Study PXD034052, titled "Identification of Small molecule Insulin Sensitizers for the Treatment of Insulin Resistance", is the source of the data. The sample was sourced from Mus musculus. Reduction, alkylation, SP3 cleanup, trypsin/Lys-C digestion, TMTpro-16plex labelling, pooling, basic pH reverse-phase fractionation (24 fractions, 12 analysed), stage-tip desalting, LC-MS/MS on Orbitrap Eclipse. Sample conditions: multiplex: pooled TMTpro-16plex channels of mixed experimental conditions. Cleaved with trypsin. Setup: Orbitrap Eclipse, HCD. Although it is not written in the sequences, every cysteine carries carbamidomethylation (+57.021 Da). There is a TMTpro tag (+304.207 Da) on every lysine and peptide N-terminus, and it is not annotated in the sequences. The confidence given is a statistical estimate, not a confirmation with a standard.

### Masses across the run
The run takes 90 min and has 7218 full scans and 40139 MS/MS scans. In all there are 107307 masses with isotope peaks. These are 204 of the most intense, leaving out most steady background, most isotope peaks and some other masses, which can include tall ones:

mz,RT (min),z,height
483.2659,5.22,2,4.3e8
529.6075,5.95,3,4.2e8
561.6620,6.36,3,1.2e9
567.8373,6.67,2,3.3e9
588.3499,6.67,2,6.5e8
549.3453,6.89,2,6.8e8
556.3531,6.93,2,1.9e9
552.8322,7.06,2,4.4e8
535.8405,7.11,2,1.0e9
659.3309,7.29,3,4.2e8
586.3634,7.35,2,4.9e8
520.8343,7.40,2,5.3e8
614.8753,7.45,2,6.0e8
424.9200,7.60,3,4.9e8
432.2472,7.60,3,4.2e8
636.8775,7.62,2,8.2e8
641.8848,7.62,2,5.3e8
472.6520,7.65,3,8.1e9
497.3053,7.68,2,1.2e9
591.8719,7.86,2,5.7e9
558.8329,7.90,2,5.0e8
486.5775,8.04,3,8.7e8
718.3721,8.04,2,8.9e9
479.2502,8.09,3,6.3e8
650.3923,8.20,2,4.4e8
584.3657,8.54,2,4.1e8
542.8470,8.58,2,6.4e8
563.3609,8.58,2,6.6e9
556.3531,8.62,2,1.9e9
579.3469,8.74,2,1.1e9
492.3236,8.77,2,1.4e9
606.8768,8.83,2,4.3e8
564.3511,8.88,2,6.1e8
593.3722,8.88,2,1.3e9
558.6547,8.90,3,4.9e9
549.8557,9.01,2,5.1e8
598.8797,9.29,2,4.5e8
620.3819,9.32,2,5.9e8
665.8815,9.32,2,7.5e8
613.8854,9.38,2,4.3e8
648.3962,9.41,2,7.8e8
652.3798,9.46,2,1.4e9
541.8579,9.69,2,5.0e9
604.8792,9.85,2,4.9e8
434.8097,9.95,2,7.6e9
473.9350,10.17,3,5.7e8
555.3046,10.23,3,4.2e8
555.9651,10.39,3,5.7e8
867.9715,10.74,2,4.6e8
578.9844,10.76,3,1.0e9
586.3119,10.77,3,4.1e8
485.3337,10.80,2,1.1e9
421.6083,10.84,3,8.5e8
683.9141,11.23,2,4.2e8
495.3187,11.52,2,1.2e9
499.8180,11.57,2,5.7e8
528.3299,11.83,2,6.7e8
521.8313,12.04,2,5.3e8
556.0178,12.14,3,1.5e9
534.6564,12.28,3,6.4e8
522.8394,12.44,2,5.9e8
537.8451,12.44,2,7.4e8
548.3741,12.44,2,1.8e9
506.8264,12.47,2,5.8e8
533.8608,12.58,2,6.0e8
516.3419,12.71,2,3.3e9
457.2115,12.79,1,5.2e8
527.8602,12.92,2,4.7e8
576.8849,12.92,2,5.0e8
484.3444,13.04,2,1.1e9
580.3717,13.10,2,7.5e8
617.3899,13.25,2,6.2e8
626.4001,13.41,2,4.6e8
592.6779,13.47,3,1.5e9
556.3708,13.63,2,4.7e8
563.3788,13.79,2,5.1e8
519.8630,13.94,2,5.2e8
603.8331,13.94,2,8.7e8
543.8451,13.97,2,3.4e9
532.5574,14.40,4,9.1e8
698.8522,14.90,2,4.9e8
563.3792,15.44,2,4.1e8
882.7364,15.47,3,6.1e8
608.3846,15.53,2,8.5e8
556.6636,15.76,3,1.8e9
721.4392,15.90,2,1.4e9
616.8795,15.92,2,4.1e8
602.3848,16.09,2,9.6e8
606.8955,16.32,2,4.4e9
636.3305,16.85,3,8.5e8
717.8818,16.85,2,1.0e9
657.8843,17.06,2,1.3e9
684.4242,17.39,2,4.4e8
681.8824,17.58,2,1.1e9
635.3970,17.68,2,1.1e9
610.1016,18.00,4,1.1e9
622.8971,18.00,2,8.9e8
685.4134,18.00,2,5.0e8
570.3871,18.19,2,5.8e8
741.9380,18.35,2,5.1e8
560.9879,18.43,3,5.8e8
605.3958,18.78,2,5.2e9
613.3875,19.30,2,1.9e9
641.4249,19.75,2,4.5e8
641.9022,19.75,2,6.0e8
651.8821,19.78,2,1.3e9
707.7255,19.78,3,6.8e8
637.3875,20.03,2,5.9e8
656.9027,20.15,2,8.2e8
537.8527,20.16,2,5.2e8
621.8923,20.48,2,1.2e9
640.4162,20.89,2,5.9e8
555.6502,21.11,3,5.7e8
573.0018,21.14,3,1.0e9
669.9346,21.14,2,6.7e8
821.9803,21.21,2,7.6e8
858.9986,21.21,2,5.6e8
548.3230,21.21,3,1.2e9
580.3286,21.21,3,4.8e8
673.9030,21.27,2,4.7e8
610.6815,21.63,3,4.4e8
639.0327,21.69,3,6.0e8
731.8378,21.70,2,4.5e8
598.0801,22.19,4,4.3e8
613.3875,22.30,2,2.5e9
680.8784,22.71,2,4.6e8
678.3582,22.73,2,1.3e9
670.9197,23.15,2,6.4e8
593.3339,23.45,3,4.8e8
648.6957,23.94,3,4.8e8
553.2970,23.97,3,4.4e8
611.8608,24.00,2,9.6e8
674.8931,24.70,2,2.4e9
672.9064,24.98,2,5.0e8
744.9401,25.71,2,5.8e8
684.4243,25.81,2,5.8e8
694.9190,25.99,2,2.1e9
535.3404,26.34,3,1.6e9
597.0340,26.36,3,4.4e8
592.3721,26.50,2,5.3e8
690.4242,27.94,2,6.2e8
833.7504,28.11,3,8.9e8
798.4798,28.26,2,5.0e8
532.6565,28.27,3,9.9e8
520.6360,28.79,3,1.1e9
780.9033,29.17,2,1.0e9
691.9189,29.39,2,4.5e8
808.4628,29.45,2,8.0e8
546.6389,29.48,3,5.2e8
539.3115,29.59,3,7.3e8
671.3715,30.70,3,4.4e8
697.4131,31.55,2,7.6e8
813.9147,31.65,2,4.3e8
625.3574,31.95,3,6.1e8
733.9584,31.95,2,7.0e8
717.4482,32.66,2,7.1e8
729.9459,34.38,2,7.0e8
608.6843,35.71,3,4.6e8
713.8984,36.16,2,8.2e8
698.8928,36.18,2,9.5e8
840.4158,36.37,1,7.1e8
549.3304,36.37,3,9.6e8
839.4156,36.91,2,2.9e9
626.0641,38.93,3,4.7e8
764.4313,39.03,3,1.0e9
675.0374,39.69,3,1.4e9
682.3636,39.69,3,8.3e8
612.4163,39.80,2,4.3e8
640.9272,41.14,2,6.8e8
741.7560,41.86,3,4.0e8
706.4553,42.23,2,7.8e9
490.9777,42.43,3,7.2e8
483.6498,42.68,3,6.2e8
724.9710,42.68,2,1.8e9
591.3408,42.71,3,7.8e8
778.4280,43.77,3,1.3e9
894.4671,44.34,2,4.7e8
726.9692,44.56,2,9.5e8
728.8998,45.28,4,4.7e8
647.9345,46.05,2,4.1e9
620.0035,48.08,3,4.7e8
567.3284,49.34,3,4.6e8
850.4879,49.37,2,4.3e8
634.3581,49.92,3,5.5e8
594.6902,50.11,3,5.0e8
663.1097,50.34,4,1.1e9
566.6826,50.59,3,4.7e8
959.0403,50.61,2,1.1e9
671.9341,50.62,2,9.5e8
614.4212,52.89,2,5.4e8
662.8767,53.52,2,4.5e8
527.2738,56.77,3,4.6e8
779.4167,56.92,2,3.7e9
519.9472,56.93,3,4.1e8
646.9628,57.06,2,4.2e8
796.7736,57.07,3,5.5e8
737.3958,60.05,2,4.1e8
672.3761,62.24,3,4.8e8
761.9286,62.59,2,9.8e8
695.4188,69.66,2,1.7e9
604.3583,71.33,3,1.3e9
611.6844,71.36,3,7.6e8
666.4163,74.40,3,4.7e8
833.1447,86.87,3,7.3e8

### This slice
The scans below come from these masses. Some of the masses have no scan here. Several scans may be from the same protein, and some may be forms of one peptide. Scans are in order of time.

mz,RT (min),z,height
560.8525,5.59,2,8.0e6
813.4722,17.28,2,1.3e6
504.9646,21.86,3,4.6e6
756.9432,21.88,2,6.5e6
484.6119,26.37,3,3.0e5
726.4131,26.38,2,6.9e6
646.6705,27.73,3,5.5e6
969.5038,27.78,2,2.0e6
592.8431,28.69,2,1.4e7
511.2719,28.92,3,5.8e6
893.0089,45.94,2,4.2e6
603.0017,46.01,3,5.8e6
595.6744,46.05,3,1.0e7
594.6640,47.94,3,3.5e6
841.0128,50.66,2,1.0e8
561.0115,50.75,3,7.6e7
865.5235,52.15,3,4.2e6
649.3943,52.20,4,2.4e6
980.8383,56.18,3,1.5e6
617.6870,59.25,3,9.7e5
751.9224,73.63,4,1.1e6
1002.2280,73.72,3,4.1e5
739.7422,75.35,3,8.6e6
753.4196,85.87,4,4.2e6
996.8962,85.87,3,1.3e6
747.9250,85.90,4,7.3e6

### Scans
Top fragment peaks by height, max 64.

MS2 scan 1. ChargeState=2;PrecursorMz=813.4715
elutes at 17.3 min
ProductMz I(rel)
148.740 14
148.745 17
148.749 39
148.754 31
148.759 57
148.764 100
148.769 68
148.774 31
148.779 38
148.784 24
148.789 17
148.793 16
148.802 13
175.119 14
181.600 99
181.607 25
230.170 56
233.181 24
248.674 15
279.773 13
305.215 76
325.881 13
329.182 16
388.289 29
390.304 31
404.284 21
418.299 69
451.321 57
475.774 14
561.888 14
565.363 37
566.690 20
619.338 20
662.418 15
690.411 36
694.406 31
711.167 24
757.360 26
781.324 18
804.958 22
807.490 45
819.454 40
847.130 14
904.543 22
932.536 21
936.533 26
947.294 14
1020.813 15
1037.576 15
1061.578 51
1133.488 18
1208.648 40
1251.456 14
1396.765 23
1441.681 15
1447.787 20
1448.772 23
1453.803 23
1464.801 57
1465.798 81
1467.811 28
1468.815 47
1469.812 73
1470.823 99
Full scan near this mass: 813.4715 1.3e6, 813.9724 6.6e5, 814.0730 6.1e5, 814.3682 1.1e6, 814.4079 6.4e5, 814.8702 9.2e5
Shortlist:
  IGNTELENK - 0.99
Marked peaks:
451.321 → y1
565.363 → y2
694.406 → y3
807.490 → y4
936.533 → y5
1037.576 → y6
1208.648 → y8
418.299 → b1
690.411 → b4
819.454 → b5
932.536 → b6
1061.578 → b7
390.304 → a1
662.418 → a4
904.543 → a6
804.958 → precursor-NH3²⁺
305.215 → tag ion

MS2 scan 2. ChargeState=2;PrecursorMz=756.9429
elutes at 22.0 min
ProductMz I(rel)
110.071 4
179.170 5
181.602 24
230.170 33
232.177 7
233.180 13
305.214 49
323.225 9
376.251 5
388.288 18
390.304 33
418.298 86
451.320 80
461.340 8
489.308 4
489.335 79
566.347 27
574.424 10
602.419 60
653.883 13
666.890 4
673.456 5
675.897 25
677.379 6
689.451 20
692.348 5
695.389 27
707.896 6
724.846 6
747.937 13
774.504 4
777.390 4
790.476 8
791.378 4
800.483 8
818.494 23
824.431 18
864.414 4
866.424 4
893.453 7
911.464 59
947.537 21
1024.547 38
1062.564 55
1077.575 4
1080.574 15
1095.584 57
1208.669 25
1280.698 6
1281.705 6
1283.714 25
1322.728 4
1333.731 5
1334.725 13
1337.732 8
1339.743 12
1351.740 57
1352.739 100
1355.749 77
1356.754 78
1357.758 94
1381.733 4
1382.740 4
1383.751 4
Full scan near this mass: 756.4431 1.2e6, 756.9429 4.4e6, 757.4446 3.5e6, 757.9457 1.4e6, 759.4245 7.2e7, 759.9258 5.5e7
Shortlist:
  LALSEEDK - 0.99
Marked peaks:
451.320 → y1
566.347 → y2
695.389 → y3
824.431 → y4
911.464 → y5
1024.547 → y6
1095.584 → y7
418.298 → b1
489.335 → b2
602.419 → b3
689.451 → b4
818.494 → b5
947.537 → b6
1062.564 → b7
677.379 → y3-H2O
893.453 → y5-H2O
1077.575 → y7-H2O
800.483 → b5-H2O
390.304 → a1
461.340 → a2
574.424 → a3
747.937 → precursor-H2O²⁺
305.214 → tag ion

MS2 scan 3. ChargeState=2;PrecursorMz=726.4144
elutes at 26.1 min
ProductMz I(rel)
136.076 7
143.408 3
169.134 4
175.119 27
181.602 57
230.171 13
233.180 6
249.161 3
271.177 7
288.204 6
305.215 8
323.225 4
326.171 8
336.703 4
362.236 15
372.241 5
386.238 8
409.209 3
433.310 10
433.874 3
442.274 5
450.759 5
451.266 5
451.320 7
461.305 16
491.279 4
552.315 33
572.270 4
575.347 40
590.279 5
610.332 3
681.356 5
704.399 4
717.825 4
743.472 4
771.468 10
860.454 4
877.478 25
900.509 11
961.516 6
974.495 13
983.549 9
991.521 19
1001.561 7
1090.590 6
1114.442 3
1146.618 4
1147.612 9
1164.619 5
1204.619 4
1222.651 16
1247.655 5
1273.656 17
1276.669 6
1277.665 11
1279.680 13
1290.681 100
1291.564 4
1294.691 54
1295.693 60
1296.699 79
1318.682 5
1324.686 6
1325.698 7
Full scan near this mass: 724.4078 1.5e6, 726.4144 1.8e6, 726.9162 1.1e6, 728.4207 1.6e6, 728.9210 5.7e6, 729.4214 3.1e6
Shortlist:
  GVNPVETYIR - 0.99
Marked peaks:
175.119 → y1
288.204 → y2
451.266 → y3
552.315 → y4
681.356 → y5
877.478 → y7
991.521 → y8
1090.590 → y9
362.236 → b1
461.305 → b2
575.347 → b3
771.468 → b5
900.509 → b6
1001.561 → b7
1164.619 → b8
271.177 → y2-NH3
860.454 → y7-NH3
974.495 → y8-NH3
983.549 → b7-H2O
1146.618 → b8-H2O
433.310 → a2
743.472 → a5
326.171 → int. PVE
590.279 → int. PVETY
136.076 → immonium Y
305.215 → tag ion

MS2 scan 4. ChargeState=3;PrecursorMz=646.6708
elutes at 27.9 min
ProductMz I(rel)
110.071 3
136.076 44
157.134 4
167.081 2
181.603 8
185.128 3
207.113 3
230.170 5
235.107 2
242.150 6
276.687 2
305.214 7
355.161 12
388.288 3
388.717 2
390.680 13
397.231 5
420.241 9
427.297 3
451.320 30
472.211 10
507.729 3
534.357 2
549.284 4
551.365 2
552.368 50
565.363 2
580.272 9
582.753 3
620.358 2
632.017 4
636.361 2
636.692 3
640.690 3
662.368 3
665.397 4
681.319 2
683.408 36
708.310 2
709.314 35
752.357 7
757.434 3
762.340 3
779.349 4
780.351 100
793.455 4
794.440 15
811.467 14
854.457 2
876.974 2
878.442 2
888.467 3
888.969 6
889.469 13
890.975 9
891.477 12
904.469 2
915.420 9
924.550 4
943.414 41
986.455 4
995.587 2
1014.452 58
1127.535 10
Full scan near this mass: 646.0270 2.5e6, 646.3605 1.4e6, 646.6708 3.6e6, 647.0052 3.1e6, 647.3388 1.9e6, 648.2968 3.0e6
Shortlist:
  DCEAYALQMTK - 0.99
Marked peaks:
451.320 → y1
552.368 → y2
276.687 → y2²⁺
683.408 → y3
811.467 → y4
924.550 → y5
995.587 → y6
420.241 → b1
580.272 → b2
709.314 → b3
780.351 → b4
943.414 → b5
1014.452 → b6
1127.535 → b7
534.357 → y2-H2O
665.397 → y3-H2O
793.455 → y4-H2O
794.440 → y4-NH3
397.231 → y4-H2O²⁺
762.340 → b4-H2O
681.319 → a3
752.357 → a4
915.420 → a5
986.455 → a6
157.134 → int. AL-CO
185.128 → int. AL
207.113 → int. AY-CO
235.107 → int. AY
242.150 → int. LQ
136.076 → immonium Y
305.214 → tag ion

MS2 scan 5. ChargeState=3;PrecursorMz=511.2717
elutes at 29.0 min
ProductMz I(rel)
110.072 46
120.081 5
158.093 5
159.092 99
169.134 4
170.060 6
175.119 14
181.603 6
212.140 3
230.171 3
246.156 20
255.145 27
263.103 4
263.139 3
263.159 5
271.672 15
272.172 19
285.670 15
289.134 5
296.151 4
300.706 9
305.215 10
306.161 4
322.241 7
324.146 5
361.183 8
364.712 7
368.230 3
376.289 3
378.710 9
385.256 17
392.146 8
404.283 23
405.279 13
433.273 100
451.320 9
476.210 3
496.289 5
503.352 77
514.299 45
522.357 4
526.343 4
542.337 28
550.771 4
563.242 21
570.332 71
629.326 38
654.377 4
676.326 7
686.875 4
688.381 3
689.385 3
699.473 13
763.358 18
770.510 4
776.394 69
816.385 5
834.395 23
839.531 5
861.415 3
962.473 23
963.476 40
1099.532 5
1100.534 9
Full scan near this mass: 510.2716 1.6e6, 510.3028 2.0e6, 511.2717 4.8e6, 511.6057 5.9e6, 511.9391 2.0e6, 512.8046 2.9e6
Shortlist:
  QHWFDELPR - 0.99
Marked peaks:
175.119 → y1
272.172 → y2
385.256 → y3
514.299 → y4
629.326 → y5
776.394 → y6
962.473 → y7
1099.532 → y8
433.273 → b1
570.332 → b2
285.670 → b2²⁺
378.710 → b3²⁺
158.093 → y1-NH3
255.145 → y2-NH3
368.230 → y3-NH3
496.289 → y4-H2O
306.161 → y5-H2O²⁺
405.279 → a1
542.337 → a2
263.103 → int. FD
296.151 → int. HW-CO
324.146 → int. HW
392.146 → int. FDE
110.072 → immonium H
120.081 → immonium F
159.092 → immonium W
305.215 → tag ion

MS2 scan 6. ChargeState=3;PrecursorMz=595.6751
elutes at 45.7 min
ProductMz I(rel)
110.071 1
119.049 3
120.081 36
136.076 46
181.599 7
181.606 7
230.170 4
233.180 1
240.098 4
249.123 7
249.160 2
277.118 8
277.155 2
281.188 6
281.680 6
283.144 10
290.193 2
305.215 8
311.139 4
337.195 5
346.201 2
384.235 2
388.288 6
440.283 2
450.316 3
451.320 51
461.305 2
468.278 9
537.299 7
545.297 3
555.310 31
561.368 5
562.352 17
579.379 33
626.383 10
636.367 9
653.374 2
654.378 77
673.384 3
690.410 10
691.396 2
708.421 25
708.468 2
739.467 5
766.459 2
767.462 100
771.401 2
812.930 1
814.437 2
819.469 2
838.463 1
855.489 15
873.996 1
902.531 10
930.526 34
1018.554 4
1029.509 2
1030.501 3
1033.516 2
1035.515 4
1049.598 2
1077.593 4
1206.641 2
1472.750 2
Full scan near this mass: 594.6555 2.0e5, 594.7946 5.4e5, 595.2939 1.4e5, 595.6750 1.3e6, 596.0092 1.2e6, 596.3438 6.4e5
Shortlist:
  YSVLYFEQK - 0.99
Marked peaks:
451.320 → y1
579.379 → y2
290.193 → y2²⁺
708.421 → y3
855.489 → y4
1018.554 → y5
468.278 → b1
555.310 → b2
654.378 → b3
767.462 → b4
930.526 → b5
1077.593 → b6
1206.641 → b7
561.368 → y2-H2O
562.352 → y2-NH3
281.680 → y2-NH3²⁺
690.410 → y3-H2O
691.396 → y3-NH3
346.201 → y3-NH3²⁺
838.463 → y4-NH3
537.299 → b2-H2O
636.367 → b3-H2O
440.283 → a1
626.383 → a3
739.467 → a4
902.531 → a5
1049.598 → a6
249.123 → int. FE-CO
249.160 → int. LY-CO
277.118 → int. FE
277.155 → int. LY
283.144 → int. YF-CO
311.139 → int. YF
120.081 → immonium F
136.076 → immonium Y
305.215 → tag ion

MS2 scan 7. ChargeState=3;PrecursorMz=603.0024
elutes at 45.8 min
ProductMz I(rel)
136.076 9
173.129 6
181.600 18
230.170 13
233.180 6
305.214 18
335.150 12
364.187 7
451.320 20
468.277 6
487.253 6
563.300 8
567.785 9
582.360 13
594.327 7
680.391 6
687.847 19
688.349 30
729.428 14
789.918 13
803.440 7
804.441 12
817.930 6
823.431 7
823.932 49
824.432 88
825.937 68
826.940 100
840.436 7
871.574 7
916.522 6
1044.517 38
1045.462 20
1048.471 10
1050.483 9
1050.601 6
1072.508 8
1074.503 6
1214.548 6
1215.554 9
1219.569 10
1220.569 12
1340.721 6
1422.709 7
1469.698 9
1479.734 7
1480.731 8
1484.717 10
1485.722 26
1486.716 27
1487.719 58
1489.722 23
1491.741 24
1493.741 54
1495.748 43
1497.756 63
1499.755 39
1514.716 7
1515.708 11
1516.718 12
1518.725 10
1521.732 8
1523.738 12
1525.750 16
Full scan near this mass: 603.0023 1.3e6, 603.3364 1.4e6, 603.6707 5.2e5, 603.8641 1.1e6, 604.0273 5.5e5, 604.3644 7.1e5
Shortlist: unknown

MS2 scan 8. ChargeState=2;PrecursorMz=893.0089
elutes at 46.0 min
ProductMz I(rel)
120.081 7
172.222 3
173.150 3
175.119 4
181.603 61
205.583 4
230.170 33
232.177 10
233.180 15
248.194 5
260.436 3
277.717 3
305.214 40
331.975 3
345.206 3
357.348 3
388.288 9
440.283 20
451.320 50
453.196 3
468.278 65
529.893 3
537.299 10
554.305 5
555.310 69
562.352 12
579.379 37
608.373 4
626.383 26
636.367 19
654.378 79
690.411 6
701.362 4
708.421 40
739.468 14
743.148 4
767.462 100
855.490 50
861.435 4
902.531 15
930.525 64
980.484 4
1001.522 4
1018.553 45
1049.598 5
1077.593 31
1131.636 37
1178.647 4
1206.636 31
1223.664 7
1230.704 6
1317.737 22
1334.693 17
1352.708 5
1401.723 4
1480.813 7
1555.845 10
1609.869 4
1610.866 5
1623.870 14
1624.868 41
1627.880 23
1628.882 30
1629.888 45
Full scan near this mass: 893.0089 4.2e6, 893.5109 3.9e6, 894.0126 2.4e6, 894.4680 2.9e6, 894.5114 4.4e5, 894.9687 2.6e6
Same neutral mass as scan 6, in a different charge state and at about the same time. Shared peaks include scan 6's b5, b6, b7, y1, y2, y3, y4 and y5.
Shortlist:
  YSVLYFEQK - 0.99
Marked peaks:
451.320 → y1
579.379 → y2
708.421 → y3
855.490 → y4
1018.553 → y5
1131.636 → y6
1230.704 → y7
1317.737 → y8
468.278 → b1
555.310 → b2
654.378 → b3
767.462 → b4
930.525 → b5
1077.593 → b6
1206.636 → b7
1334.693 → b8
562.352 → y2-NH3
690.411 → y3-H2O
1001.522 → y5-NH3
537.299 → b2-H2O
636.367 → b3-H2O
440.283 → a1
626.383 → a3
739.468 → a4
902.531 → a5
1049.598 → a6
1178.647 → a7
120.081 → immonium F
305.214 → tag ion

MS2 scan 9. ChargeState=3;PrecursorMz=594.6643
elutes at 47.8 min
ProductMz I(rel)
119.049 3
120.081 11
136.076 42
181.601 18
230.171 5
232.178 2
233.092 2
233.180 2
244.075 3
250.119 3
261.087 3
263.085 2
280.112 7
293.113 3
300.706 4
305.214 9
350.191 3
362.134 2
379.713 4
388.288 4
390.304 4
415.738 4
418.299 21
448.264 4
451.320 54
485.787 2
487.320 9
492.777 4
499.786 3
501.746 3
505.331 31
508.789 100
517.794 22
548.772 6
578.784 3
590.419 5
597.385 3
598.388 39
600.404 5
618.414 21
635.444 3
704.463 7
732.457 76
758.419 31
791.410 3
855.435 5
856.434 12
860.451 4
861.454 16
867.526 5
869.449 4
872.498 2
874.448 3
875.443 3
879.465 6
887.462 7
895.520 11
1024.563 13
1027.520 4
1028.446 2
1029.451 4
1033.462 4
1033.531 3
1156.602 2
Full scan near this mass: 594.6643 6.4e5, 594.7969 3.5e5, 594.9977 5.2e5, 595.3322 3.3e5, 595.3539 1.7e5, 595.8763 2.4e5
Shortlist:
  LSLNYECFK - 0.99
Marked peaks:
451.320 → y1
598.388 → y2
758.419 → y3
379.713 → y3²⁺
887.462 → y4
418.299 → b1
505.331 → b2
618.414 → b3
732.457 → b4
895.520 → b5
1024.563 → b6
869.449 → y4-H2O
487.320 → b2-H2O
600.404 → b3-H2O
390.304 → a1
590.419 → a3
704.463 → a4
867.526 → a5
293.113 → int. YE
120.081 → immonium F
136.076 → immonium Y
305.214 → tag ion

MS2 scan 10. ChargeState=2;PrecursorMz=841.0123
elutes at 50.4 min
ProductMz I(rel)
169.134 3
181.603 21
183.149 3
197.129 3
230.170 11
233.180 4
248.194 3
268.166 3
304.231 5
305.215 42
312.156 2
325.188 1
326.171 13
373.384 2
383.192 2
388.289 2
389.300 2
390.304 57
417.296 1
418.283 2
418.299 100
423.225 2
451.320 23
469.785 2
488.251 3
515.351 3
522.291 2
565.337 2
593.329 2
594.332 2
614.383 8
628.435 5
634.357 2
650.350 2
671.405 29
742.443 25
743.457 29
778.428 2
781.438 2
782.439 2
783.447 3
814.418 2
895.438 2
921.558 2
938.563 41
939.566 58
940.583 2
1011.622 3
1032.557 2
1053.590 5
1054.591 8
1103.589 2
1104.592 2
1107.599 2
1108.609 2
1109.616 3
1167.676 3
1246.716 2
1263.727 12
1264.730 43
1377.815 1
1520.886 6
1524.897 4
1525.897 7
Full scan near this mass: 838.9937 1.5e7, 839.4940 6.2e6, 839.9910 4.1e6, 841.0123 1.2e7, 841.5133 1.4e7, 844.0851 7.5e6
Shortlist:
  IPLDPVAGYK - 0.99
Marked peaks:
451.320 → y1
614.383 → y2
671.405 → y3
742.443 → y4
938.563 → y6
469.785 → y6²⁺
1053.590 → y7
1263.727 → y9
418.299 → b1
515.351 → b2
628.435 → b3
743.457 → b4
390.304 → a1
169.134 → int. PV-CO
197.129 → int. PV
268.166 → int. PVA
312.156 → int. DPV
325.188 → int. PVAG
326.171 → int. PLD
383.192 → int. DPVA
423.225 → int. PLDP
488.251 → int. PVAGY
522.291 → int. PLDPV
593.329 → int. PLDPVA
305.215 → tag ion

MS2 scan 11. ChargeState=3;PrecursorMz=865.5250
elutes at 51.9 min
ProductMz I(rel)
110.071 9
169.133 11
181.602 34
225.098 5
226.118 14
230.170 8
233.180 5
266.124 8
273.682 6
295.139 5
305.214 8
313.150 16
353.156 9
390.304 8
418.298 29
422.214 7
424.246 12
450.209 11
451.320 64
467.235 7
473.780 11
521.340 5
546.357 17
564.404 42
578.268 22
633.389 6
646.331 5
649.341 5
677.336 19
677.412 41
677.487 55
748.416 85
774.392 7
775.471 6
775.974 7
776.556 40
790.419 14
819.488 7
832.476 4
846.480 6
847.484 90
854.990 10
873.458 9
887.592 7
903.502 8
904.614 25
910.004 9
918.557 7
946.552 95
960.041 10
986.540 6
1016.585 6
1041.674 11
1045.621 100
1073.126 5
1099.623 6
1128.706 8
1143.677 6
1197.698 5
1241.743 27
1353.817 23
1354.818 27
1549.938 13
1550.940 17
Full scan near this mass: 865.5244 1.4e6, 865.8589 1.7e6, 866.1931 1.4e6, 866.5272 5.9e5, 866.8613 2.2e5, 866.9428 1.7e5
Shortlist:
  LQSDVVVPVPQSHQVLIK - 0.99
Marked peaks:
451.320 → y1
564.404 → y2
677.487 → y3
776.556 → y4
904.614 → y5
1041.674 → y6
521.340 → y6²⁺
1128.706 → y7
1353.817 → y9
677.412 → y9²⁺
1549.938 → y11
775.471 → y11²⁺
418.298 → b1
546.357 → b2
633.389 → b3
748.416 → b4
847.484 → b5
946.552 → b6
1045.621 → b7
1241.743 → b9
910.004 → b14²⁺
887.592 → y5-NH3
1016.585 → y16-NH3²⁺
390.304 → a1
819.488 → a5
918.557 → a6
225.098 → int. SH
226.118 → int. PQ
266.124 → int. HQ
295.139 → int. PQS-H2O
313.150 → int. PQS
353.156 → int. QSH
450.209 → int. PQSH
578.268 → int. PQSHQ
646.331 → int. PVPQSH
677.336 → int. PQSHQV
110.071 → immonium H
305.214 → tag ion
775.974 → y11²⁺ isotope
1354.818 → y9 isotope
1550.940 → y11 isotope

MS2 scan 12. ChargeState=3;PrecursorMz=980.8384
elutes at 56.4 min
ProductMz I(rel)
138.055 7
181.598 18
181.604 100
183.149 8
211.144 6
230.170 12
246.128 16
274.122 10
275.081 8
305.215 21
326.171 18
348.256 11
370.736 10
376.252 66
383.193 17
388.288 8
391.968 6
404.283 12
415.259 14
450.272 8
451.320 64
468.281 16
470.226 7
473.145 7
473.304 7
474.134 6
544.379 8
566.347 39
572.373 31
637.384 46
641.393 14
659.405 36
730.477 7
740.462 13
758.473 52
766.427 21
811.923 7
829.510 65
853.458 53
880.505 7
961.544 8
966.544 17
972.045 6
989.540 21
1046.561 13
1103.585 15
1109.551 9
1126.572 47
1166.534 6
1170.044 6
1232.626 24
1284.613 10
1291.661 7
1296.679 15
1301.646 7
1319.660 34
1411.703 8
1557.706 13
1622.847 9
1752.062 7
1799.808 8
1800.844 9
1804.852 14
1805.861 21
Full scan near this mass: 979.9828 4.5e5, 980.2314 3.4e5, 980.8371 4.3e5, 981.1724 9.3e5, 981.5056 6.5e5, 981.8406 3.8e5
Shortlist:
  APVSVACGGESPLDGICLSEADK - 0.99
Marked peaks:
451.320 → y1
566.347 → y2
637.384 → y3
766.427 → y4
853.458 → y5
966.544 → y6
1126.572 → y7
1296.679 → y9
1411.703 → y10
376.252 → b1
473.304 → b2
572.373 → b3
659.405 → b4
758.473 → b5
829.510 → b6
989.540 → b7
1046.561 → b8
1103.585 → b9
1232.626 → b10
1319.660 → b11
1109.551 → y7-NH3
641.393 → b4-H2O
740.462 → b5-H2O
1301.646 → b11-H2O
348.256 → a1
544.379 → a3
730.477 → a5
961.544 → a7
1291.661 → a11
183.149 → int. PL-CO
211.144 → int. PL
246.128 → int. IC-CO
274.122 → int. IC
275.081 → int. CGG
326.171 → int. PLD
383.193 → int. PLDG
305.215 → tag ion

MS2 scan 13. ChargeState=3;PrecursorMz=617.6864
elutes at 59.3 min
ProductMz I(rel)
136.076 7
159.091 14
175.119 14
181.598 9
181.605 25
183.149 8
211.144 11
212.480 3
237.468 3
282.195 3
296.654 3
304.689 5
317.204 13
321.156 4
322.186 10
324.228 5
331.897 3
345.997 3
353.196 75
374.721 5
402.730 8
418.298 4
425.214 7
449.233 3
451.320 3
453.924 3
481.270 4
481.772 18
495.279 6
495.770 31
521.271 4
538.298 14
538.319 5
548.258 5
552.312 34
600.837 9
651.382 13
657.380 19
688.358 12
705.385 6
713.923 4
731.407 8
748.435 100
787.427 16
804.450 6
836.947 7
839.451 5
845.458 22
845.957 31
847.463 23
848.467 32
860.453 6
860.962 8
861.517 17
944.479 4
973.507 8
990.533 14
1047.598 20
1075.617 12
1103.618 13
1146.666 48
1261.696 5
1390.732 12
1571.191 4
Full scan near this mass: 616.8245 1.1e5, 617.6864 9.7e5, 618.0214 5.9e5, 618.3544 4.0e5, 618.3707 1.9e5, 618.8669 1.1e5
Shortlist:
  REDVWLPLISYR - 0.99
Marked peaks:
175.119 → y1
425.214 → y3
538.298 → y4
651.382 → y5
748.435 → y6
374.721 → y6²⁺
861.517 → y7
1047.598 → y8
1146.666 → y9
1261.696 → y10
1390.732 → y11
705.385 → b3
353.196 → b3²⁺
804.450 → b4
402.730 → b4²⁺
990.533 → b5
495.770 → b5²⁺
1103.618 → b6
552.312 → b6²⁺
600.837 → b7²⁺
657.380 → b8²⁺
713.923 → b9²⁺
321.156 → y2-NH3
521.271 → y4-NH3
731.407 → y6-NH3
688.358 → b3-NH3
787.427 → b4-NH3
973.507 → b5-NH3
1075.617 → a6
183.149 → int. LP-CO
211.144 → int. LP
324.228 → int. LPL
136.076 → immonium Y
159.091 → immonium W

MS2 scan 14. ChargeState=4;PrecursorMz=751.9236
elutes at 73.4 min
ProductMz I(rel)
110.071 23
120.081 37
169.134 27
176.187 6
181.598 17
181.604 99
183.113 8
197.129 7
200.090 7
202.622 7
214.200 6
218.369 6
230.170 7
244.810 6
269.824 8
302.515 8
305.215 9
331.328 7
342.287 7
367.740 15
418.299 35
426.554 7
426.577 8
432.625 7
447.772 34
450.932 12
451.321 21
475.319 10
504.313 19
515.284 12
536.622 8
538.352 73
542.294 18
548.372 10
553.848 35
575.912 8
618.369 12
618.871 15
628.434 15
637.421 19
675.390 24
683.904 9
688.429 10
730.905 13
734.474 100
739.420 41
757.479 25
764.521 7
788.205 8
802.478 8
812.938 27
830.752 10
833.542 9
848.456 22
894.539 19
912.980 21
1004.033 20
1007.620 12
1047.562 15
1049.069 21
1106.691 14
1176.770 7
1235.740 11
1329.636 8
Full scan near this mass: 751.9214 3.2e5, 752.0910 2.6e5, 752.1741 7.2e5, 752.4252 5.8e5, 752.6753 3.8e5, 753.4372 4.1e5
Shortlist:
  LPLEHLVENQM(+15.99)AEVTFVPVSK - 0.99
Marked peaks:
451.321 → y1
538.352 → y2
637.421 → y3
734.474 → y4
367.740 → y4²⁺
833.542 → y5
418.299 → b1
628.434 → b3
757.479 → b4
894.539 → b5
447.772 → b5²⁺
1007.620 → b6
504.313 → b6²⁺
1106.691 → b7
553.848 → b7²⁺
1235.740 → b8
618.369 → b8²⁺
675.390 → b9²⁺
739.420 → b10²⁺
812.938 → b11²⁺
848.456 → b12²⁺
912.980 → b13²⁺
1047.562 → y16-NH3²⁺
730.905 → b10-NH3²⁺
1004.033 → b15-H2O²⁺
169.134 → int. VP-CO
197.129 → int. VP
110.071 → immonium H
120.081 → immonium F
305.215 → tag ion
618.871 → b8²⁺ isotope

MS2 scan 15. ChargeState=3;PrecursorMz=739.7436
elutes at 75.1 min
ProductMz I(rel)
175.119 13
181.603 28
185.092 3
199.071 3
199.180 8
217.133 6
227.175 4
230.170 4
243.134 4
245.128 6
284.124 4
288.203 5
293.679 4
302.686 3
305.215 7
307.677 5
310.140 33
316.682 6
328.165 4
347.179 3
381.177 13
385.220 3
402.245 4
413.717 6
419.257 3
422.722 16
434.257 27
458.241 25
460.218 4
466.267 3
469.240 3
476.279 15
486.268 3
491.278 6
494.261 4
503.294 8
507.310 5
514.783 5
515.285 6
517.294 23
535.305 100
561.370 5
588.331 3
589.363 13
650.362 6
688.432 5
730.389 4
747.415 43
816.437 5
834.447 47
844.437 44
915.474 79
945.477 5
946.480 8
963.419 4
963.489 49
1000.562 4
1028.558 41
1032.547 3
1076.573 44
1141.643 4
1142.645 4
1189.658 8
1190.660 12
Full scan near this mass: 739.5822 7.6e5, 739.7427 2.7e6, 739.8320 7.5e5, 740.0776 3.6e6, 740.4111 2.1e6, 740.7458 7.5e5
Shortlist:
  ETPPDALILESPFTNIR - 0.99
Marked peaks:
175.119 → y1
288.203 → y2
402.245 → y3
503.294 → y4
650.362 → y5
747.415 → y6
834.447 → y7
963.489 → y8
1076.573 → y9
1189.658 → y10
434.257 → b1
535.305 → b2
844.437 → b5
915.474 → b6
1028.558 → b7
1141.643 → b8
385.220 → y3-NH3
486.268 → y4-NH3
316.682 → y5-H2O²⁺
730.389 → y6-NH3
816.437 → y7-H2O
945.477 → y8-H2O
517.294 → b2-H2O
507.310 → a2
1000.562 → a7
185.092 → int. SP
199.180 → int. LI-CO
217.133 → int. PF-CO
227.175 → int. LI
243.134 → int. LE
245.128 → int. PF
284.124 → int. PDA
310.140 → int. PPD
381.177 → int. PPDA
460.218 → int. PFTN
494.261 → int. PPDAL
305.215 → tag ion
1142.645 → b8 isotope

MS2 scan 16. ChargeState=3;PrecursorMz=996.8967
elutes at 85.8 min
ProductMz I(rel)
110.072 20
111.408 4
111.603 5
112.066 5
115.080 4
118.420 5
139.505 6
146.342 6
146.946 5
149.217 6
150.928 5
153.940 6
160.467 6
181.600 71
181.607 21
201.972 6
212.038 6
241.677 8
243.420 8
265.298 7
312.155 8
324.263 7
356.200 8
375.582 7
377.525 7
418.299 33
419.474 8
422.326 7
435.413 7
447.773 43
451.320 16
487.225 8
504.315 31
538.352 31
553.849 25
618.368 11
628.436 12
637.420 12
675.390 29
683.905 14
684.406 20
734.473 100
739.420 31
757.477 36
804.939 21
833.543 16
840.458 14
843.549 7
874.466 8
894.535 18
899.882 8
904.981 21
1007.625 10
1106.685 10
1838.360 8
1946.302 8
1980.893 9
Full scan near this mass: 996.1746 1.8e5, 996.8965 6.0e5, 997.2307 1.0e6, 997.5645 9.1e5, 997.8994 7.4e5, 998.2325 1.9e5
Against scan 14, this peptide measures about 16.00 Da lighter. Recurring here: that scan's b8²⁺, b9²⁺, b10²⁺, y1, y2, y3, y4 and y5. Moved by the same mass, divided by the ion's charge: scan 14's b11²⁺ to 804.939, b12²⁺ to 840.458, b13²⁺ to 904.981.
Shortlist:
  LPLEHLVENQMAEVTFVPVSK - 0.99
Marked peaks:
451.320 → y1
538.352 → y2
637.420 → y3
734.473 → y4
833.543 → y5
418.299 → b1
628.436 → b3
757.477 → b4
894.535 → b5
447.773 → b5²⁺
1007.625 → b6
504.315 → b6²⁺
1106.685 → b7
553.849 → b7²⁺
618.368 → b8²⁺
675.390 → b9²⁺
739.420 → b10²⁺
804.939 → b11²⁺
840.458 → b12²⁺
904.981 → b13²⁺
110.072 → immonium H

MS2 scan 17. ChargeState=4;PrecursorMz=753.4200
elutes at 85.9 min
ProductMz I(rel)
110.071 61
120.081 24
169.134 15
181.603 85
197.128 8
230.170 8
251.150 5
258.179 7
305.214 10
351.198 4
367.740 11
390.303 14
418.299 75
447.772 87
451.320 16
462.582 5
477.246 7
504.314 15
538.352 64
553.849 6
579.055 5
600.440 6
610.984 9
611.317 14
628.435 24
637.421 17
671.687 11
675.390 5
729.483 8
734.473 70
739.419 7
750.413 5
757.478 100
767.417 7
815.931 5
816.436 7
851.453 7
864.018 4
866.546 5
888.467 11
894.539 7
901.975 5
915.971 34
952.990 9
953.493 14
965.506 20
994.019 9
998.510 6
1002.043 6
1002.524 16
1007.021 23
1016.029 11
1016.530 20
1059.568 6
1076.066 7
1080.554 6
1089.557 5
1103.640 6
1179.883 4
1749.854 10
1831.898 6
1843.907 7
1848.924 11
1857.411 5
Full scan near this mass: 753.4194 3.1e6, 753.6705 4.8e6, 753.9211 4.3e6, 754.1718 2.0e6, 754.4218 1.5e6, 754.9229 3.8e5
Shortlist: unknown

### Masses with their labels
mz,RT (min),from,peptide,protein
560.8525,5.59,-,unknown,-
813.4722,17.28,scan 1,IGNTELENK,Mtrex
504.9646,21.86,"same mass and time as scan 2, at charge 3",LALSEEDK,Far1
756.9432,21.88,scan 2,LALSEEDK,Far1
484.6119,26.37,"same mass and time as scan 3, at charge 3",GVNPVETYIR,Cryz
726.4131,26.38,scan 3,GVNPVETYIR,Cryz
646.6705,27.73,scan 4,DCEAYALQMTK,Mtrex
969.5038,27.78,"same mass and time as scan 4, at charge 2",DCEAYALQMTK,Mtrex
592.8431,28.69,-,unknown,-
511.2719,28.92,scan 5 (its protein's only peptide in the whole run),QHWFDELPR,Tpcn1 (rests on one peptide)
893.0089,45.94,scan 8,YSVLYFEQK,Prcp
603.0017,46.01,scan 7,unknown,-
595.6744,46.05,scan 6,YSVLYFEQK,Prcp
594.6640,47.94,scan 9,LSLNYECFK,Ltn1
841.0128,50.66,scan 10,IPLDPVAGYK,"AHSG of Bos taurus, a contaminant"
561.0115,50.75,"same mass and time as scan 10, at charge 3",IPLDPVAGYK,"AHSG of Bos taurus, a contaminant"
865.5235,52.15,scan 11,LQSDVVVPVPQSHQVLIK,Cryz
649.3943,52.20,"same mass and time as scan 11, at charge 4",LQSDVVVPVPQSHQVLIK,Cryz
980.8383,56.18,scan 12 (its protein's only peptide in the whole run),APVSVACGGESPLDGICLSEADK,Tacc1 (rests on one peptide)
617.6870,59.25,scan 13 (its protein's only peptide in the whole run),REDVWLPLISYR,Stag1 (rests on one peptide)
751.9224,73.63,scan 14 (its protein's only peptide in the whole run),LPLEHLVENQM(+15.99)AEVTFVPVSK,Scly (rests on one peptide)
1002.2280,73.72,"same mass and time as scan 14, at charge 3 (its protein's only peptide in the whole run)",LPLEHLVENQM(+15.99)AEVTFVPVSK,Scly (rests on one peptide)
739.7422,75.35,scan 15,ETPPDALILESPFTNIR,Abhd12
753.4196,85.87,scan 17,unknown,-
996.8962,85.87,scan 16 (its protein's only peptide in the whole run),LPLEHLVENQMAEVTFVPVSK,Scly (rests on one peptide)
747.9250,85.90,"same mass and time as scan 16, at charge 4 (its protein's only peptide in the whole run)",LPLEHLVENQMAEVTFVPVSK,Scly (rests on one peptide)

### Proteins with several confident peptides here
- Scans 1 and 4: 2 peptides of Exosome RNA helicase MTR4 (Mtrex, Q9CZU3). These scans cover residues 396-406 and 1012-1020 of its 1040 residues.
- Scans 3 and 11: 2 peptides of Quinone oxidoreductase (Cryz, P47199). These scans cover residues 24-41 and 46-55 of its 331 residues.